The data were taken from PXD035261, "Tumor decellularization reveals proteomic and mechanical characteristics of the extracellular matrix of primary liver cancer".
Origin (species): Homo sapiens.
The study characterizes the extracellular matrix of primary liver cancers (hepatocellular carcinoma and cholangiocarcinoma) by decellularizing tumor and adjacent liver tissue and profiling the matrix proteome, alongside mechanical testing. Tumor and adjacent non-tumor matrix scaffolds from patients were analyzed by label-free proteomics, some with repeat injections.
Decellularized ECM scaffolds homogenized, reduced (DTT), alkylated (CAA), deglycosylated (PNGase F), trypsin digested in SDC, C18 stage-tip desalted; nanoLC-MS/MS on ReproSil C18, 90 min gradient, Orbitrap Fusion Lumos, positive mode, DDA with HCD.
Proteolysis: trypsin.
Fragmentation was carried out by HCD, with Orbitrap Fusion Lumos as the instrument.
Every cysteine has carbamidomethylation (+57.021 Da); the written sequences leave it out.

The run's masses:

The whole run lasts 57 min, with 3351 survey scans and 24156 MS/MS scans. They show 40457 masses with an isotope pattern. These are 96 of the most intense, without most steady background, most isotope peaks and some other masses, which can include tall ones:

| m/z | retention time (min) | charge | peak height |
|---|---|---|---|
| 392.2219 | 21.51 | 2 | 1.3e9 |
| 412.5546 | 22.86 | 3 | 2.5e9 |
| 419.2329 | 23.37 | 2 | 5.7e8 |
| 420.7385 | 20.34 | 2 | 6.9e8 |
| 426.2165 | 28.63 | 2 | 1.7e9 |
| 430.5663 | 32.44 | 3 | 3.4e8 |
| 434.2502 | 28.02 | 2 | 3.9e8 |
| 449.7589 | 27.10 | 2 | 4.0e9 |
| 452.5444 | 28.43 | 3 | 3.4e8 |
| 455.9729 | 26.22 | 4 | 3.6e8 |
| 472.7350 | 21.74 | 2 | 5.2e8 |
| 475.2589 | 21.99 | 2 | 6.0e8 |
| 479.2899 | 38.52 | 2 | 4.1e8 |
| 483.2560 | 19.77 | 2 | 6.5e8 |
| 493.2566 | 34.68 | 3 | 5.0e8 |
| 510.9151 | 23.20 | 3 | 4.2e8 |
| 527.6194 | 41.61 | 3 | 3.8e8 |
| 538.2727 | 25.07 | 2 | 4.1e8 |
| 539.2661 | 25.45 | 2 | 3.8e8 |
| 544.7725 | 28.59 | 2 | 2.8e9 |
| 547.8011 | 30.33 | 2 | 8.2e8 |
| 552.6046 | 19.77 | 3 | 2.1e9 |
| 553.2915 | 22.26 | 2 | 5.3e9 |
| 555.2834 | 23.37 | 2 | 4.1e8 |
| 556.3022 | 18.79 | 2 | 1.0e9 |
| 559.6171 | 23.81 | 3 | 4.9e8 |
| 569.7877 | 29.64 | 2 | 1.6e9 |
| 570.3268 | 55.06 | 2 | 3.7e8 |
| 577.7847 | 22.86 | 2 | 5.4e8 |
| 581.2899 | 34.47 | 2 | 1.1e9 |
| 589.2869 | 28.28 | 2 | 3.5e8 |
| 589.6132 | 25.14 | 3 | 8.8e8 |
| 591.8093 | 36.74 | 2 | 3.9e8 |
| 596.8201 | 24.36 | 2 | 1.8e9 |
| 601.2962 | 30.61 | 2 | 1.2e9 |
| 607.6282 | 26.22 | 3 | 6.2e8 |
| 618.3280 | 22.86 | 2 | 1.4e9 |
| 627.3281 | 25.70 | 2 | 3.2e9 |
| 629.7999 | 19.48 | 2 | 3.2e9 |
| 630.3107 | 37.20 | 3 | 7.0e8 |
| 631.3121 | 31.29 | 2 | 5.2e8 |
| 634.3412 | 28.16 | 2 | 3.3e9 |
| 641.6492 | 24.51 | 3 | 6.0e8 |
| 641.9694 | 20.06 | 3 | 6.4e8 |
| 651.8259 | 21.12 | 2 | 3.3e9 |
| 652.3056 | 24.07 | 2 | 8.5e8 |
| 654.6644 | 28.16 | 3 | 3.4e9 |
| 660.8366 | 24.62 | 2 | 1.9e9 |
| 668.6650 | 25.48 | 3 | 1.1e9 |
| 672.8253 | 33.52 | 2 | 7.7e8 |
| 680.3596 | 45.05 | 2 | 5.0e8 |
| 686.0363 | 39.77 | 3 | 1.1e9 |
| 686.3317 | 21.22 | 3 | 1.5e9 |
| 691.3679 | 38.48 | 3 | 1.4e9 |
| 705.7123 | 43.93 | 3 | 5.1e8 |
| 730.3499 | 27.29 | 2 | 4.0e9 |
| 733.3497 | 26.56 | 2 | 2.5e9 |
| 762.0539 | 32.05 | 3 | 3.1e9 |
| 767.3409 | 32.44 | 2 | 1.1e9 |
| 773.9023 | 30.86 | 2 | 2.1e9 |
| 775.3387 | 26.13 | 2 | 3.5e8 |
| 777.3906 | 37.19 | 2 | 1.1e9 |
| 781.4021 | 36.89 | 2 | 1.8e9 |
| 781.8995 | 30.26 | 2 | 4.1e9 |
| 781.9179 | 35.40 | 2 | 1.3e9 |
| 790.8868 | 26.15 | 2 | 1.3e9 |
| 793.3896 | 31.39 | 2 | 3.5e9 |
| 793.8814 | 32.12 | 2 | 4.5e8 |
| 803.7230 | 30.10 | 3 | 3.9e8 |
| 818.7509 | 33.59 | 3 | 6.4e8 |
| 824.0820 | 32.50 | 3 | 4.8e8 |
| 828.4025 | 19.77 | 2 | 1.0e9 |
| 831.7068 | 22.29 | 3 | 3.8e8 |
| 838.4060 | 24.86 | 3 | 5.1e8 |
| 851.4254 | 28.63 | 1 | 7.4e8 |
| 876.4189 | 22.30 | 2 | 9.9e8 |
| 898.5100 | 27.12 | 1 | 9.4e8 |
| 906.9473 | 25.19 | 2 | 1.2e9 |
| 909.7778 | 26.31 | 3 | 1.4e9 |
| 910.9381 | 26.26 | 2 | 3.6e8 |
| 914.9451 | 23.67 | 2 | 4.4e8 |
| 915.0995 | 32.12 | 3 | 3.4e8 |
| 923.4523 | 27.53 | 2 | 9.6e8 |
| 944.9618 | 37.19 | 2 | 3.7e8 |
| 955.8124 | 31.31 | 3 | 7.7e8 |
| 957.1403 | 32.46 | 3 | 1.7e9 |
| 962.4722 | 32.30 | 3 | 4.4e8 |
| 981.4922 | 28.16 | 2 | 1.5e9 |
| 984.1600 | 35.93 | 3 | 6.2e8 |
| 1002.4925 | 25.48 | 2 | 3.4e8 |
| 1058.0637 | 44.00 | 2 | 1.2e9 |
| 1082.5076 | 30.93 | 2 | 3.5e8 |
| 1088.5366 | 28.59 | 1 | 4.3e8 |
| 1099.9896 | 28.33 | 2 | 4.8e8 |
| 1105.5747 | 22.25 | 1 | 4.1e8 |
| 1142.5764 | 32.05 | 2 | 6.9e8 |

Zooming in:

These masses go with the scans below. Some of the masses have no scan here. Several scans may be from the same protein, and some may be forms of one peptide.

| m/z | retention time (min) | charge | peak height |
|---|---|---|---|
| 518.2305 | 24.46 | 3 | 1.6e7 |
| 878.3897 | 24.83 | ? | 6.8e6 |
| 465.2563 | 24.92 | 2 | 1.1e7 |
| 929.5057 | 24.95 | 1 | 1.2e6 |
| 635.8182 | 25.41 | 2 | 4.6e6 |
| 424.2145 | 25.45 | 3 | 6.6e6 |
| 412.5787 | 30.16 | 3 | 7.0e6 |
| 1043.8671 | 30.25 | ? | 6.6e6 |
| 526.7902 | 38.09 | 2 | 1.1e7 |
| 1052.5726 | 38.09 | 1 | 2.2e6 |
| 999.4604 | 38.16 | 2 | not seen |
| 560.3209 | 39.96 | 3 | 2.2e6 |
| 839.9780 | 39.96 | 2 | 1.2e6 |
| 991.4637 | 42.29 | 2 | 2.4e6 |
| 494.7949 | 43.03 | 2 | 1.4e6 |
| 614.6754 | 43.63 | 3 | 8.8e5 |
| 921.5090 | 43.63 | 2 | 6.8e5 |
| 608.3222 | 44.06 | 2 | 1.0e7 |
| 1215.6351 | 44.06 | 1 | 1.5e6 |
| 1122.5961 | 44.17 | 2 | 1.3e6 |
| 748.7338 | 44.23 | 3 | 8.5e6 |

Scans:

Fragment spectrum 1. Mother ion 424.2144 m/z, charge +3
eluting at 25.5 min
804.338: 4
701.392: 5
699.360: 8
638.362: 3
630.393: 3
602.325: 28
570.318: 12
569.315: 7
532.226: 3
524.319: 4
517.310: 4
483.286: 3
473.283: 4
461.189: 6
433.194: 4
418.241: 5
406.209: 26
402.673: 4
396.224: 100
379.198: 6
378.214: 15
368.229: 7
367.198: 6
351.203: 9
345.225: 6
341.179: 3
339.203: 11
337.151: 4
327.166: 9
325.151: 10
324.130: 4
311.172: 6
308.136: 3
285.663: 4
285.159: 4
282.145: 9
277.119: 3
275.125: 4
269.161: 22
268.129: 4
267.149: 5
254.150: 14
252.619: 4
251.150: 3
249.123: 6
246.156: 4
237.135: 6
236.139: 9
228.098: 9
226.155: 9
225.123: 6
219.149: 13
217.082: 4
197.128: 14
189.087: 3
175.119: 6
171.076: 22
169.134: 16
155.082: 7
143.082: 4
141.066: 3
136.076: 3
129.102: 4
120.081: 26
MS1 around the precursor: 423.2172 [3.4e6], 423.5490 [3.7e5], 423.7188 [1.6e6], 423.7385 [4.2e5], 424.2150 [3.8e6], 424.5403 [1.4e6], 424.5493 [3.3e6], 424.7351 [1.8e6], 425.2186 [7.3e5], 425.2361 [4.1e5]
Ranked matches:
- ADHHATNGVVHL (prob. 90%)
Source protein: Transforming growth factor-beta-induced protein ig-h3 (TGFBI, Q15582)
Fragment matches:
269.161,y2
368.229,y3
524.319,y5
638.362,y6
324.130,b3
461.189,b4
532.226,b5
804.338,b8
402.673,b8++
251.150,y2-H2O
311.172,y6-NH3++
308.136,b6-H2O++
433.194,a4

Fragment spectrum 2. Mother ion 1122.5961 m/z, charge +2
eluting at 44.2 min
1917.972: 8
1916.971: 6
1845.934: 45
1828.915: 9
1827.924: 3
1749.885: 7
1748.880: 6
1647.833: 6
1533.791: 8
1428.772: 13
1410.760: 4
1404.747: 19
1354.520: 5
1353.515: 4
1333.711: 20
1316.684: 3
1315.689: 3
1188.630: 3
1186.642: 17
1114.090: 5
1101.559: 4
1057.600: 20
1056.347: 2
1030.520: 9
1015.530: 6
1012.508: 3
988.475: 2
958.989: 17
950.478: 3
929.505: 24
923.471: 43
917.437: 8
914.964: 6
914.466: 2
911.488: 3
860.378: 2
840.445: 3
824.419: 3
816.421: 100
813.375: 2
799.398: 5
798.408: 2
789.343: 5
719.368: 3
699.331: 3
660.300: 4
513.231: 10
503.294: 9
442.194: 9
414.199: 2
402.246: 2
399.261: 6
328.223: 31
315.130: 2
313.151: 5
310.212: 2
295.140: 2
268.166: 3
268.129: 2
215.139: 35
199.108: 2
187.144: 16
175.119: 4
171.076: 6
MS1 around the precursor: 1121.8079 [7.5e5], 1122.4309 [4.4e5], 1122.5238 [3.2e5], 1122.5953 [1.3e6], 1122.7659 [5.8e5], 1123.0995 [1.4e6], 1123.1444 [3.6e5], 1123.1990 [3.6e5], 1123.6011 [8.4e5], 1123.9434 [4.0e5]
Ranked matches:
- TLLAPTNEAFEKIPSETLNR (prob. 99%)
Source protein: Transforming growth factor-beta-induced protein ig-h3 (TGFBI, Q15582)
Fragment matches:
175.119,y1
402.246,y3
503.294,y4
719.368,y6
816.421,y7
929.505,y8
1057.600,y9
1186.642,y10
1333.711,y11
1404.747,y12
1533.791,y13
1647.833,y14
824.419,y14++
1748.880,y15
1845.934,y16
923.471,y16++
1916.971,y17
958.989,y17++
1015.530,y18++
215.139,b2
328.223,b3
399.261,b4
840.445,b8
911.488,b9
1315.689,b12
1428.772,b13
798.408,y7-H2O
799.398,y7-NH3
1316.684,y11-NH3
1827.924,y16-H2O
1828.915,y16-NH3
914.466,y16-H2O++
914.964,y16-NH3++
950.478,y17-NH3++
310.212,b3-H2O
1410.760,b13-H2O
187.144,a2
1114.090,parent-NH3++
199.108,internal PT
295.140,internal PTN-H2O
313.151,internal PTN
315.130,internal NEA
442.194,internal PTNE
513.231,internal PTNEA
660.300,internal PTNEAF
1749.885,y15 iso1
1917.972,y17 iso1

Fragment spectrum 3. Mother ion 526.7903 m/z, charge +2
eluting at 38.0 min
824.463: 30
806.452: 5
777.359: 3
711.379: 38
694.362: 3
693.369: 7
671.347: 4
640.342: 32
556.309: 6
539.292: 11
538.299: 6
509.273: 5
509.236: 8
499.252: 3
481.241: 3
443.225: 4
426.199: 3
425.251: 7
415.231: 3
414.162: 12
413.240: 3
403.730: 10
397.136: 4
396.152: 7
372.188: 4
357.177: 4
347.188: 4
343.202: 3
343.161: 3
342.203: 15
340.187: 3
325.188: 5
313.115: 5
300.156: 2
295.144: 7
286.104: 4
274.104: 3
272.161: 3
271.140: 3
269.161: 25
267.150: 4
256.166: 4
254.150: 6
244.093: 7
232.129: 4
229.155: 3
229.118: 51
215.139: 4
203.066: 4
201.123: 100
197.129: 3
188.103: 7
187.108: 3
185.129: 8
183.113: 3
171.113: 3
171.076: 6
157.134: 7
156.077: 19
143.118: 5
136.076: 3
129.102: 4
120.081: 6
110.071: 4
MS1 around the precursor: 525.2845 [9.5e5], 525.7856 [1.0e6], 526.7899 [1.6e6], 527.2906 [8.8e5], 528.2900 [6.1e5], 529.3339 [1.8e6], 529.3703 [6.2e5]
Ranked matches:
- DILATNGVIH (prob. 99%)
Source protein: Transforming growth factor-beta-induced protein ig-h3 (TGFBI, Q15582) (or a close relative)
Fragment matches:
156.077,y1
269.161,y2
425.251,y4
539.292,y5
640.342,y6
711.379,y7
824.463,y8
229.118,b2
342.203,b3
413.240,b4
693.369,y7-H2O
347.188,y7-H2O++
806.452,y8-H2O
403.730,y8-H2O++
201.123,a2
157.134,internal LA-CO
185.129,internal LA
271.140,internal NGV
372.188,internal TNGV
110.071,imm(H)

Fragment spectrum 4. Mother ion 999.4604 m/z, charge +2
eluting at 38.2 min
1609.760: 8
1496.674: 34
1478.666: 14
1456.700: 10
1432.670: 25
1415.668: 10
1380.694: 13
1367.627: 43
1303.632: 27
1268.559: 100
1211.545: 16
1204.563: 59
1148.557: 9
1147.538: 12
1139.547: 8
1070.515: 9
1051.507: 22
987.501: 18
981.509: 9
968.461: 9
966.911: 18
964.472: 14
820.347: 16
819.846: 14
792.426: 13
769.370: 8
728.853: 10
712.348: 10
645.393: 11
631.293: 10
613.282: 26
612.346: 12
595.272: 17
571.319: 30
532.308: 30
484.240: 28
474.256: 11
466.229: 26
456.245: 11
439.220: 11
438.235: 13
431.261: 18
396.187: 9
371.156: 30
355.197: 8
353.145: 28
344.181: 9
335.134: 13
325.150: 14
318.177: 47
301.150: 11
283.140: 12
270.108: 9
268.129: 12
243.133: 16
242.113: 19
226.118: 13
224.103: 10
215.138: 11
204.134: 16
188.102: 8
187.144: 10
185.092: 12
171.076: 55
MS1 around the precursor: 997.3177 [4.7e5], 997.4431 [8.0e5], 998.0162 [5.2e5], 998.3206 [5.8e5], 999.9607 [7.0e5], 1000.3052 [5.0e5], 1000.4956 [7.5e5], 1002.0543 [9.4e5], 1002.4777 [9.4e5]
Ranked matches:
- EGTTLEVGCSGDM(+15.99)LTINGK (prob. 99%)
Source protein: Transforming growth factor-beta-induced protein ig-h3 (TGFBI, Q15582)
Fragment matches:
204.134,y2
318.177,y3
431.261,y4
532.308,y5
645.393,y6
792.426,y7
964.472,y9
1051.507,y10
1211.545,y11
1268.559,y12
1367.627,y13
1496.674,y14
1609.760,y15
631.293,b6
301.150,y3-NH3
1147.538,y11-CH4SO
1204.563,y12-CH4SO
1303.632,y13-CH4SO
1432.670,y14-CH4SO
1478.666,y14-H2O
270.108,b3-H2O
371.156,b4-H2O
484.240,b5-H2O
613.282,b6-H2O
712.348,b7-H2O
769.370,b8-H2O
187.144,internal TL-CO
215.138,internal TL
243.133,internal LE
344.181,internal TLE

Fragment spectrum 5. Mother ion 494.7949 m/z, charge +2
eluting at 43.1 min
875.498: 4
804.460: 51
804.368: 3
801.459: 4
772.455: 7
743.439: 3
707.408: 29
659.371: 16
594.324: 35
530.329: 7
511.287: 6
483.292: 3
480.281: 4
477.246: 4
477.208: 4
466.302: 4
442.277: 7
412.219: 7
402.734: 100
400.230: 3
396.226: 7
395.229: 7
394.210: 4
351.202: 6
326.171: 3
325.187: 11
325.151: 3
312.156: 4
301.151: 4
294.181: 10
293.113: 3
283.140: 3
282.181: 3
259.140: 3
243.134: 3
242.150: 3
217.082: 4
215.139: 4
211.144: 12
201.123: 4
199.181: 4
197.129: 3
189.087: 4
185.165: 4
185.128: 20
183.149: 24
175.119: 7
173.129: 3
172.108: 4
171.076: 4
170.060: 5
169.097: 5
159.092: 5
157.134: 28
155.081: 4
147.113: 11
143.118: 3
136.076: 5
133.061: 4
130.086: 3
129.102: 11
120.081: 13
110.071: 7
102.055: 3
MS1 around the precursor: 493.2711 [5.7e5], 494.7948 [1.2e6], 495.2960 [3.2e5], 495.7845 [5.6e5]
Ranked matches:
- LAPLNSVFK (prob. 99%)
Source protein: Transforming growth factor-beta-induced protein ig-h3 (TGFBI, Q15582)
Fragment matches:
147.113,y1
294.181,y2
480.281,y4
594.324,y5
707.408,y6
804.460,y7
402.734,y7++
875.498,y8
185.128,b2
282.181,b3
129.102,y1-H2O
130.086,y1-NH3
157.134,a2
169.097,internal AP
183.149,internal PL-CO
211.144,internal PL
283.140,internal NSV-H2O
301.151,internal NSV
325.187,internal PLN
396.226,internal APLN
412.219,internal PLNS
511.287,internal PLNSV
120.081,imm(F)

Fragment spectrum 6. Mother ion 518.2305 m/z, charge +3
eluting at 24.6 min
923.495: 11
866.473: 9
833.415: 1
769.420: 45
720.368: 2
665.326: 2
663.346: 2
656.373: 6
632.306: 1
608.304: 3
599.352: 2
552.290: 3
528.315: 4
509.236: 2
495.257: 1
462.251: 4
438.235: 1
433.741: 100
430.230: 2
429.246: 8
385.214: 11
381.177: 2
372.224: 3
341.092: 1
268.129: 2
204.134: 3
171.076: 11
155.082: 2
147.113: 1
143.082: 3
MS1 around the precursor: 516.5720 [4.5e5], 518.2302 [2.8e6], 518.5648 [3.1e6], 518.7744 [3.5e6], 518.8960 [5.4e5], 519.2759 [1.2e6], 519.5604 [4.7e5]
Ranked matches:
- ECCPGYEKVPGEK (prob. 75%)
- none of these (prob. 25%)
Source protein: Transforming growth factor-beta-induced protein ig-h3 (TGFBI, Q15582), if the peptide is right
Fragment matches:
147.113,y1
430.230,y4
552.290,y10++
632.306,y11++
769.420,y7-NH3
385.214,y7-NH3++
495.257,y9-NH3++

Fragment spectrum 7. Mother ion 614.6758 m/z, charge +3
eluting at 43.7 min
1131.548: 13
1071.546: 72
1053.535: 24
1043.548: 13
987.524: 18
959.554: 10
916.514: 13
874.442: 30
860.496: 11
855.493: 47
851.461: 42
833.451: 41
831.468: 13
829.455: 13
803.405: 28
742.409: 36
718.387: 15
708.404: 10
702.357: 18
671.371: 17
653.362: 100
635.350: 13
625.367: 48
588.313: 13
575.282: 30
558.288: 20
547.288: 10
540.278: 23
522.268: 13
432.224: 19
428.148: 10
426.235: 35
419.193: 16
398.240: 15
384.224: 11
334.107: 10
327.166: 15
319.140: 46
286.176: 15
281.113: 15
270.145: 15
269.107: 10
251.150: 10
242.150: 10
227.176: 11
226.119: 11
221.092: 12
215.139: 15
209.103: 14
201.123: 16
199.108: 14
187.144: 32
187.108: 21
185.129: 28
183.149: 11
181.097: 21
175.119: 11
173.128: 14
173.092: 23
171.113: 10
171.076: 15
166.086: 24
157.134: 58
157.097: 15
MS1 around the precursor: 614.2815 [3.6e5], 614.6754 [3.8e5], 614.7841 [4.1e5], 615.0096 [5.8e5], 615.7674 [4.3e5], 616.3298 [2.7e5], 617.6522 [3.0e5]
Ranked matches:
- AIISNKDILATNGVIHY (prob. 99%)
Source protein: Transforming growth factor-beta-induced protein ig-h3 (TGFBI, Q15582)
Fragment matches:
319.140,y2
432.224,y3
588.313,y5
702.357,y6
803.405,y7
874.442,y8
987.524,y9
829.455,y15++
185.129,b2
742.409,b7
855.493,b8
157.134,a2
286.176,internal LAT
384.224,internal NGVI

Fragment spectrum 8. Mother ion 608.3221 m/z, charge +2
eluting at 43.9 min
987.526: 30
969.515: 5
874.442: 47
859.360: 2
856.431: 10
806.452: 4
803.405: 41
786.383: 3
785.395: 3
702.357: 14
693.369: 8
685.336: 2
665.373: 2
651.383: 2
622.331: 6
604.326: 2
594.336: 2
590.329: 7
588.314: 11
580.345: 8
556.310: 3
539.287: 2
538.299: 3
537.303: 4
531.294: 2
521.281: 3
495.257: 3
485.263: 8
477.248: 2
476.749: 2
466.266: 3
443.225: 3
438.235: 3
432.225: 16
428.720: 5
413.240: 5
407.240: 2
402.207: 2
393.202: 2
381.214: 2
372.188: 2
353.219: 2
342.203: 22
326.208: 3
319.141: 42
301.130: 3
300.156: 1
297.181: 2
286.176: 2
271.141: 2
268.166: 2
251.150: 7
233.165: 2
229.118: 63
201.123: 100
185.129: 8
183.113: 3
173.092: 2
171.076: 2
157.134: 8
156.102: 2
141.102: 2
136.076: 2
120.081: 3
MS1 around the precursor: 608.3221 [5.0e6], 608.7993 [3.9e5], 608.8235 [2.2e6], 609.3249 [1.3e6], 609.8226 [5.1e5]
Against scan 3, this peptide measures about 163.06 Da heavier. The peaks in common include that scan's b2, b3 and b4. Moved by the same mass: scan 3's y1 to 319.141 (y2 here), y2 to 432.225 (y3 here), y4 to 588.314 (y5 here), y5 to 702.357 (y6 here), y6 to 803.405 (y7 here).
Ranked matches:
- DILATNGVIHY (prob. 99%)
Source protein: Transforming growth factor-beta-induced protein ig-h3 (TGFBI, Q15582)
Fragment matches:
319.141,y2
432.225,y3
531.294,y4
588.314,y5
702.357,y6
803.405,y7
402.207,y7++
874.442,y8
987.526,y9
229.118,b2
342.203,b3
413.240,b4
301.130,y2-H2O
685.336,y6-NH3
785.395,y7-H2O
786.383,y7-NH3
393.202,y7-H2O++
856.431,y8-H2O
428.720,y8-H2O++
969.515,y9-H2O
485.263,y9-H2O++
201.123,a2
157.134,internal LA-CO
173.092,internal AT
185.129,internal LA
251.150,internal IH
268.166,internal LAT-H2O
271.141,internal NGV
286.176,internal LAT
372.188,internal TNGV
407.240,internal GVIH
136.076,imm(Y)

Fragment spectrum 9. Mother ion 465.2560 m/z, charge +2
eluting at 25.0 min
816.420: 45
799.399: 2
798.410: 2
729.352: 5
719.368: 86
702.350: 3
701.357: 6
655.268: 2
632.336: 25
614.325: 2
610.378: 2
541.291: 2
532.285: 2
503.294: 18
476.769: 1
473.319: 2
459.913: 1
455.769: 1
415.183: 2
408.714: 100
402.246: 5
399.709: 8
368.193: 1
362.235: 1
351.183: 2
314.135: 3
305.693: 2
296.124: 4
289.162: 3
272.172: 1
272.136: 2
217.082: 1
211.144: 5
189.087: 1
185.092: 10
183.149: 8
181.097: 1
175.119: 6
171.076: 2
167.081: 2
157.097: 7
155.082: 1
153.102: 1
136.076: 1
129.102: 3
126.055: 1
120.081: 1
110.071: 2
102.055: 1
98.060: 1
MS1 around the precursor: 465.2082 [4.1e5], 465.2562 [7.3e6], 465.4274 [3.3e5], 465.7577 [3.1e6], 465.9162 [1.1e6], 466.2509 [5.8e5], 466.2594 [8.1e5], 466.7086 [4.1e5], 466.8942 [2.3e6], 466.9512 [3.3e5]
Relative to scan 2, the neutral mass is about 1314.68 Da lighter. Recurring here: that scan's y1, y3, y4, y6 and y7.
Ranked matches:
- IPSETLNR (prob. 99%)
Source protein: Transforming growth factor-beta-induced protein ig-h3 (TGFBI, Q15582)
Fragment matches:
175.119,y1
289.162,y2
402.246,y3
503.294,y4
632.336,y5
719.368,y6
816.420,y7
408.714,y7++
211.144,b2
272.136,y2-NH3
614.325,y5-H2O
701.357,y6-H2O
351.183,y6-H2O++
798.410,y7-H2O
799.399,y7-NH3
399.709,y7-H2O++
183.149,a2
157.097,internal PS-CO
167.081,internal PS-H2O
185.092,internal PS
189.087,internal SE-CO
217.082,internal SE
296.124,internal PSE-H2O
314.135,internal PSE
415.183,internal PSET
102.055,imm(E)

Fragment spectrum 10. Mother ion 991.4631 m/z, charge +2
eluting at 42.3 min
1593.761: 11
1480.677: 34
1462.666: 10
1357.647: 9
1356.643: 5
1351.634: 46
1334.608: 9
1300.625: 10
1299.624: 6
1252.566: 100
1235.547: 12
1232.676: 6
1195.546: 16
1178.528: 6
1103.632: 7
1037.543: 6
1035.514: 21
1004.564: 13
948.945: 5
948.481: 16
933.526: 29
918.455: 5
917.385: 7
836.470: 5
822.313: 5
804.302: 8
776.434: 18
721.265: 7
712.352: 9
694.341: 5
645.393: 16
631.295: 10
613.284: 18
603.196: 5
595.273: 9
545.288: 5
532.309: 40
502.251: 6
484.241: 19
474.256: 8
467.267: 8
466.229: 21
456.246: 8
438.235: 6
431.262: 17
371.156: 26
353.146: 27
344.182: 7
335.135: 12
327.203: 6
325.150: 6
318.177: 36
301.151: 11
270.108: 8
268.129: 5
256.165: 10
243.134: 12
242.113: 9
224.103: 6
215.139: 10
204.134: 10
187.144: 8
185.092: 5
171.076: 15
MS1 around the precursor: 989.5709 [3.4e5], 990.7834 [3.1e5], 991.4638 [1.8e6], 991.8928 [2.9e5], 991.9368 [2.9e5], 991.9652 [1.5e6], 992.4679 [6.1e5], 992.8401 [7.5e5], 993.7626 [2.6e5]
Against scan 4, this peptide measures about 15.99 Da lighter. Shared peaks include scan 4's b6, y2, y3, y4, y5 and y6. Shifted by that mass: scan 4's y7 to 776.434, y9 to 948.481, y10 to 1035.514, y11 to 1195.546, y12 to 1252.566.
Ranked matches:
- EGTTLEVGCSGDMLTINGK (prob. 99%)
Source protein: Transforming growth factor-beta-induced protein ig-h3 (TGFBI, Q15582)
Fragment matches:
204.134,y2
318.177,y3
431.262,y4
532.309,y5
645.393,y6
776.434,y7
948.481,y9
1035.514,y10
1195.546,y11
1252.566,y12
1351.634,y13
1480.677,y14
1593.761,y15
502.251,b5
631.295,b6
301.151,y3-NH3
466.229,y9-NH3++
1178.528,y11-NH3
1235.547,y12-NH3
1334.608,y13-NH3
1462.666,y14-H2O
270.108,b3-H2O
371.156,b4-H2O
484.241,b5-H2O
613.284,b6-H2O
712.352,b7-H2O
474.256,a5
187.144,internal TL-CO
215.139,internal TL
243.134,internal LE
344.182,internal TLE

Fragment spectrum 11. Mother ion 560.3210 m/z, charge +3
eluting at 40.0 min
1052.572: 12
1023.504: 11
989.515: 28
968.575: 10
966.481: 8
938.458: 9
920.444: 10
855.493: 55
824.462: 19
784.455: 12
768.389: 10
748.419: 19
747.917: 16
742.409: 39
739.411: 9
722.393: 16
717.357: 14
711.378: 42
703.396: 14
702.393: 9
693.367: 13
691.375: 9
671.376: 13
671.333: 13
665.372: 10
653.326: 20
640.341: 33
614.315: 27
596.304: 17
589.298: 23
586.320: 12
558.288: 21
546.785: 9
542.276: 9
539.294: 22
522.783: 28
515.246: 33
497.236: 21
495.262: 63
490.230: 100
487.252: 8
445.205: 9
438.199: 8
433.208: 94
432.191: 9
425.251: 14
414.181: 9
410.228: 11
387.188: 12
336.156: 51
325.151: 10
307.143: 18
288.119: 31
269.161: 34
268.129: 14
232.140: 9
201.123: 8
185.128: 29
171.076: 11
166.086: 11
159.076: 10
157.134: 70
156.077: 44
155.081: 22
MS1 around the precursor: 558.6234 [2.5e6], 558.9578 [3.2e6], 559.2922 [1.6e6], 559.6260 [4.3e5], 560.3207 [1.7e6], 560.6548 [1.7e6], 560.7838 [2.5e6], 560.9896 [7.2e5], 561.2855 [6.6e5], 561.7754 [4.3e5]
Against scan 7, the neutral mass is about 163.06 Da lighter. The peaks in common include scan 7's b2, b7 and b8. Shifted by that mass: scan 7's y2 to 156.077 (y1 here), y3 to 269.161 (y2 here), y5 to 425.251 (y4 here), y6 to 539.294 (y5 here), y7 to 640.341 (y6 here).
Ranked matches:
- AIISNKDILATNGVIH (prob. 99%)
Source protein: Transforming growth factor-beta-induced protein ig-h3 (TGFBI, Q15582)
Fragment matches:
156.077,y1
269.161,y2
425.251,y4
539.294,y5
640.341,y6
711.378,y7
824.462,y8
1052.572,y10
691.375,y13++
747.917,y14++
185.128,b2
742.409,b7
855.493,b8
968.575,b9
693.367,y7-H2O
739.411,y14-NH3++
157.134,a2
445.205,internal SNKD
748.419,y14++ iso1

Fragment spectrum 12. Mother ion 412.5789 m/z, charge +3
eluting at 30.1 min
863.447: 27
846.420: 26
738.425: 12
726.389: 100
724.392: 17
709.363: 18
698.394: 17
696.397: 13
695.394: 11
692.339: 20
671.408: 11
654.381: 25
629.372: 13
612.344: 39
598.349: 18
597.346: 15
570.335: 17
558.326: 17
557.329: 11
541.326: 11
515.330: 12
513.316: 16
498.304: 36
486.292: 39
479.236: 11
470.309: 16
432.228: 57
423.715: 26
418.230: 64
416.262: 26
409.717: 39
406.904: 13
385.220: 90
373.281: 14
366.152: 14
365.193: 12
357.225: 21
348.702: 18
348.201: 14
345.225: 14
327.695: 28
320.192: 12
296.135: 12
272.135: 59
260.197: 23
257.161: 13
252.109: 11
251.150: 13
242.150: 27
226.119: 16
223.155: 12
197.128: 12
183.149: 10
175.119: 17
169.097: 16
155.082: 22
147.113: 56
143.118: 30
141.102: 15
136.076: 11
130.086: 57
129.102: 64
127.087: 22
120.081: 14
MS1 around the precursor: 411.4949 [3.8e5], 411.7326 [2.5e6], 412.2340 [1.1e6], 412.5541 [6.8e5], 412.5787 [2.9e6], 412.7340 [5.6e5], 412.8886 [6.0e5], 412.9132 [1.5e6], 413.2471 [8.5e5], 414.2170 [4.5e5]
Ranked matches:
- RDLLNNHILK (prob. 99%)
Source protein: Transforming growth factor-beta-induced protein ig-h3 (TGFBI, Q15582)
Fragment matches:
147.113,y1
260.197,y2
373.281,y3
738.425,y6
272.135,b2
385.220,b3
498.304,b4
612.344,b5
726.389,b6
863.447,b7
432.228,b7++
129.102,y1-H2O
130.086,y1-NH3
709.363,b6-NH3
846.420,b7-NH3
423.715,b7-NH3++
357.225,a3
470.309,a4
698.394,a6
406.904,parent-NH3+++
223.155,internal HI-CO
251.150,internal HI
252.109,internal NH
365.193,internal NHI
366.152,internal NNH
479.236,internal LNNH

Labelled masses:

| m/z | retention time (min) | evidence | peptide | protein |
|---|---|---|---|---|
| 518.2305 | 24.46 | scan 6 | ECCPGYEKVPGEK (uncertain) | TGFBI, if the peptide is right |
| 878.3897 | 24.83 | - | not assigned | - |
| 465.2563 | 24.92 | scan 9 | IPSETLNR | TGFBI |
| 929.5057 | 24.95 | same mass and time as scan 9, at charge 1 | IPSETLNR | TGFBI |
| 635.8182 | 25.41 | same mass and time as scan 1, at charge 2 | ADHHATNGVVHL | TGFBI |
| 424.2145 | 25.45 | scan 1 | ADHHATNGVVHL | TGFBI |
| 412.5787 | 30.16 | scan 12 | RDLLNNHILK | TGFBI |
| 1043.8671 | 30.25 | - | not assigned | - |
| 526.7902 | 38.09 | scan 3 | DILATNGVIH | TGFBI (or a close relative) |
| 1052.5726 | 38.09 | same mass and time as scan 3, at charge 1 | DILATNGVIH | TGFBI (or a close relative) |
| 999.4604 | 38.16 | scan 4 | EGTTLEVGCSGDM(+15.99)LTINGK | TGFBI |
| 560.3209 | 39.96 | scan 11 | AIISNKDILATNGVIH | TGFBI |
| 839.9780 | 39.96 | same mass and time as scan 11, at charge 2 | AIISNKDILATNGVIH | TGFBI |
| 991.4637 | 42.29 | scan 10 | EGTTLEVGCSGDMLTINGK | TGFBI |
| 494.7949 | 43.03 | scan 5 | LAPLNSVFK | TGFBI |
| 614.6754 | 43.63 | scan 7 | AIISNKDILATNGVIHY | TGFBI |
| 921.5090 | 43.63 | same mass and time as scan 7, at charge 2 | AIISNKDILATNGVIHY | TGFBI |
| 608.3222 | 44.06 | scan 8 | DILATNGVIHY | TGFBI |
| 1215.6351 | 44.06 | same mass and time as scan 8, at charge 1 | DILATNGVIHY | TGFBI |
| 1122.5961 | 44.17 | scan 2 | TLLAPTNEAFEKIPSETLNR | TGFBI |
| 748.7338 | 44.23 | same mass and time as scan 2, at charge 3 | TLLAPTNEAFEKIPSETLNR | TGFBI |

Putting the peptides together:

- Scans 1, 2, 3, 4, 5, 7, 8, 9, 10, 11 and 12: 10 peptides of Transforming growth factor-beta-induced protein ig-h3 (TGFBI, Q15582). These scans cover residues 220-231, 276-295, 304-313, 331-366 and 413-421 of its 683 residues. 1 of the peptides could also come from a close relative. Scan 6 may belong here too.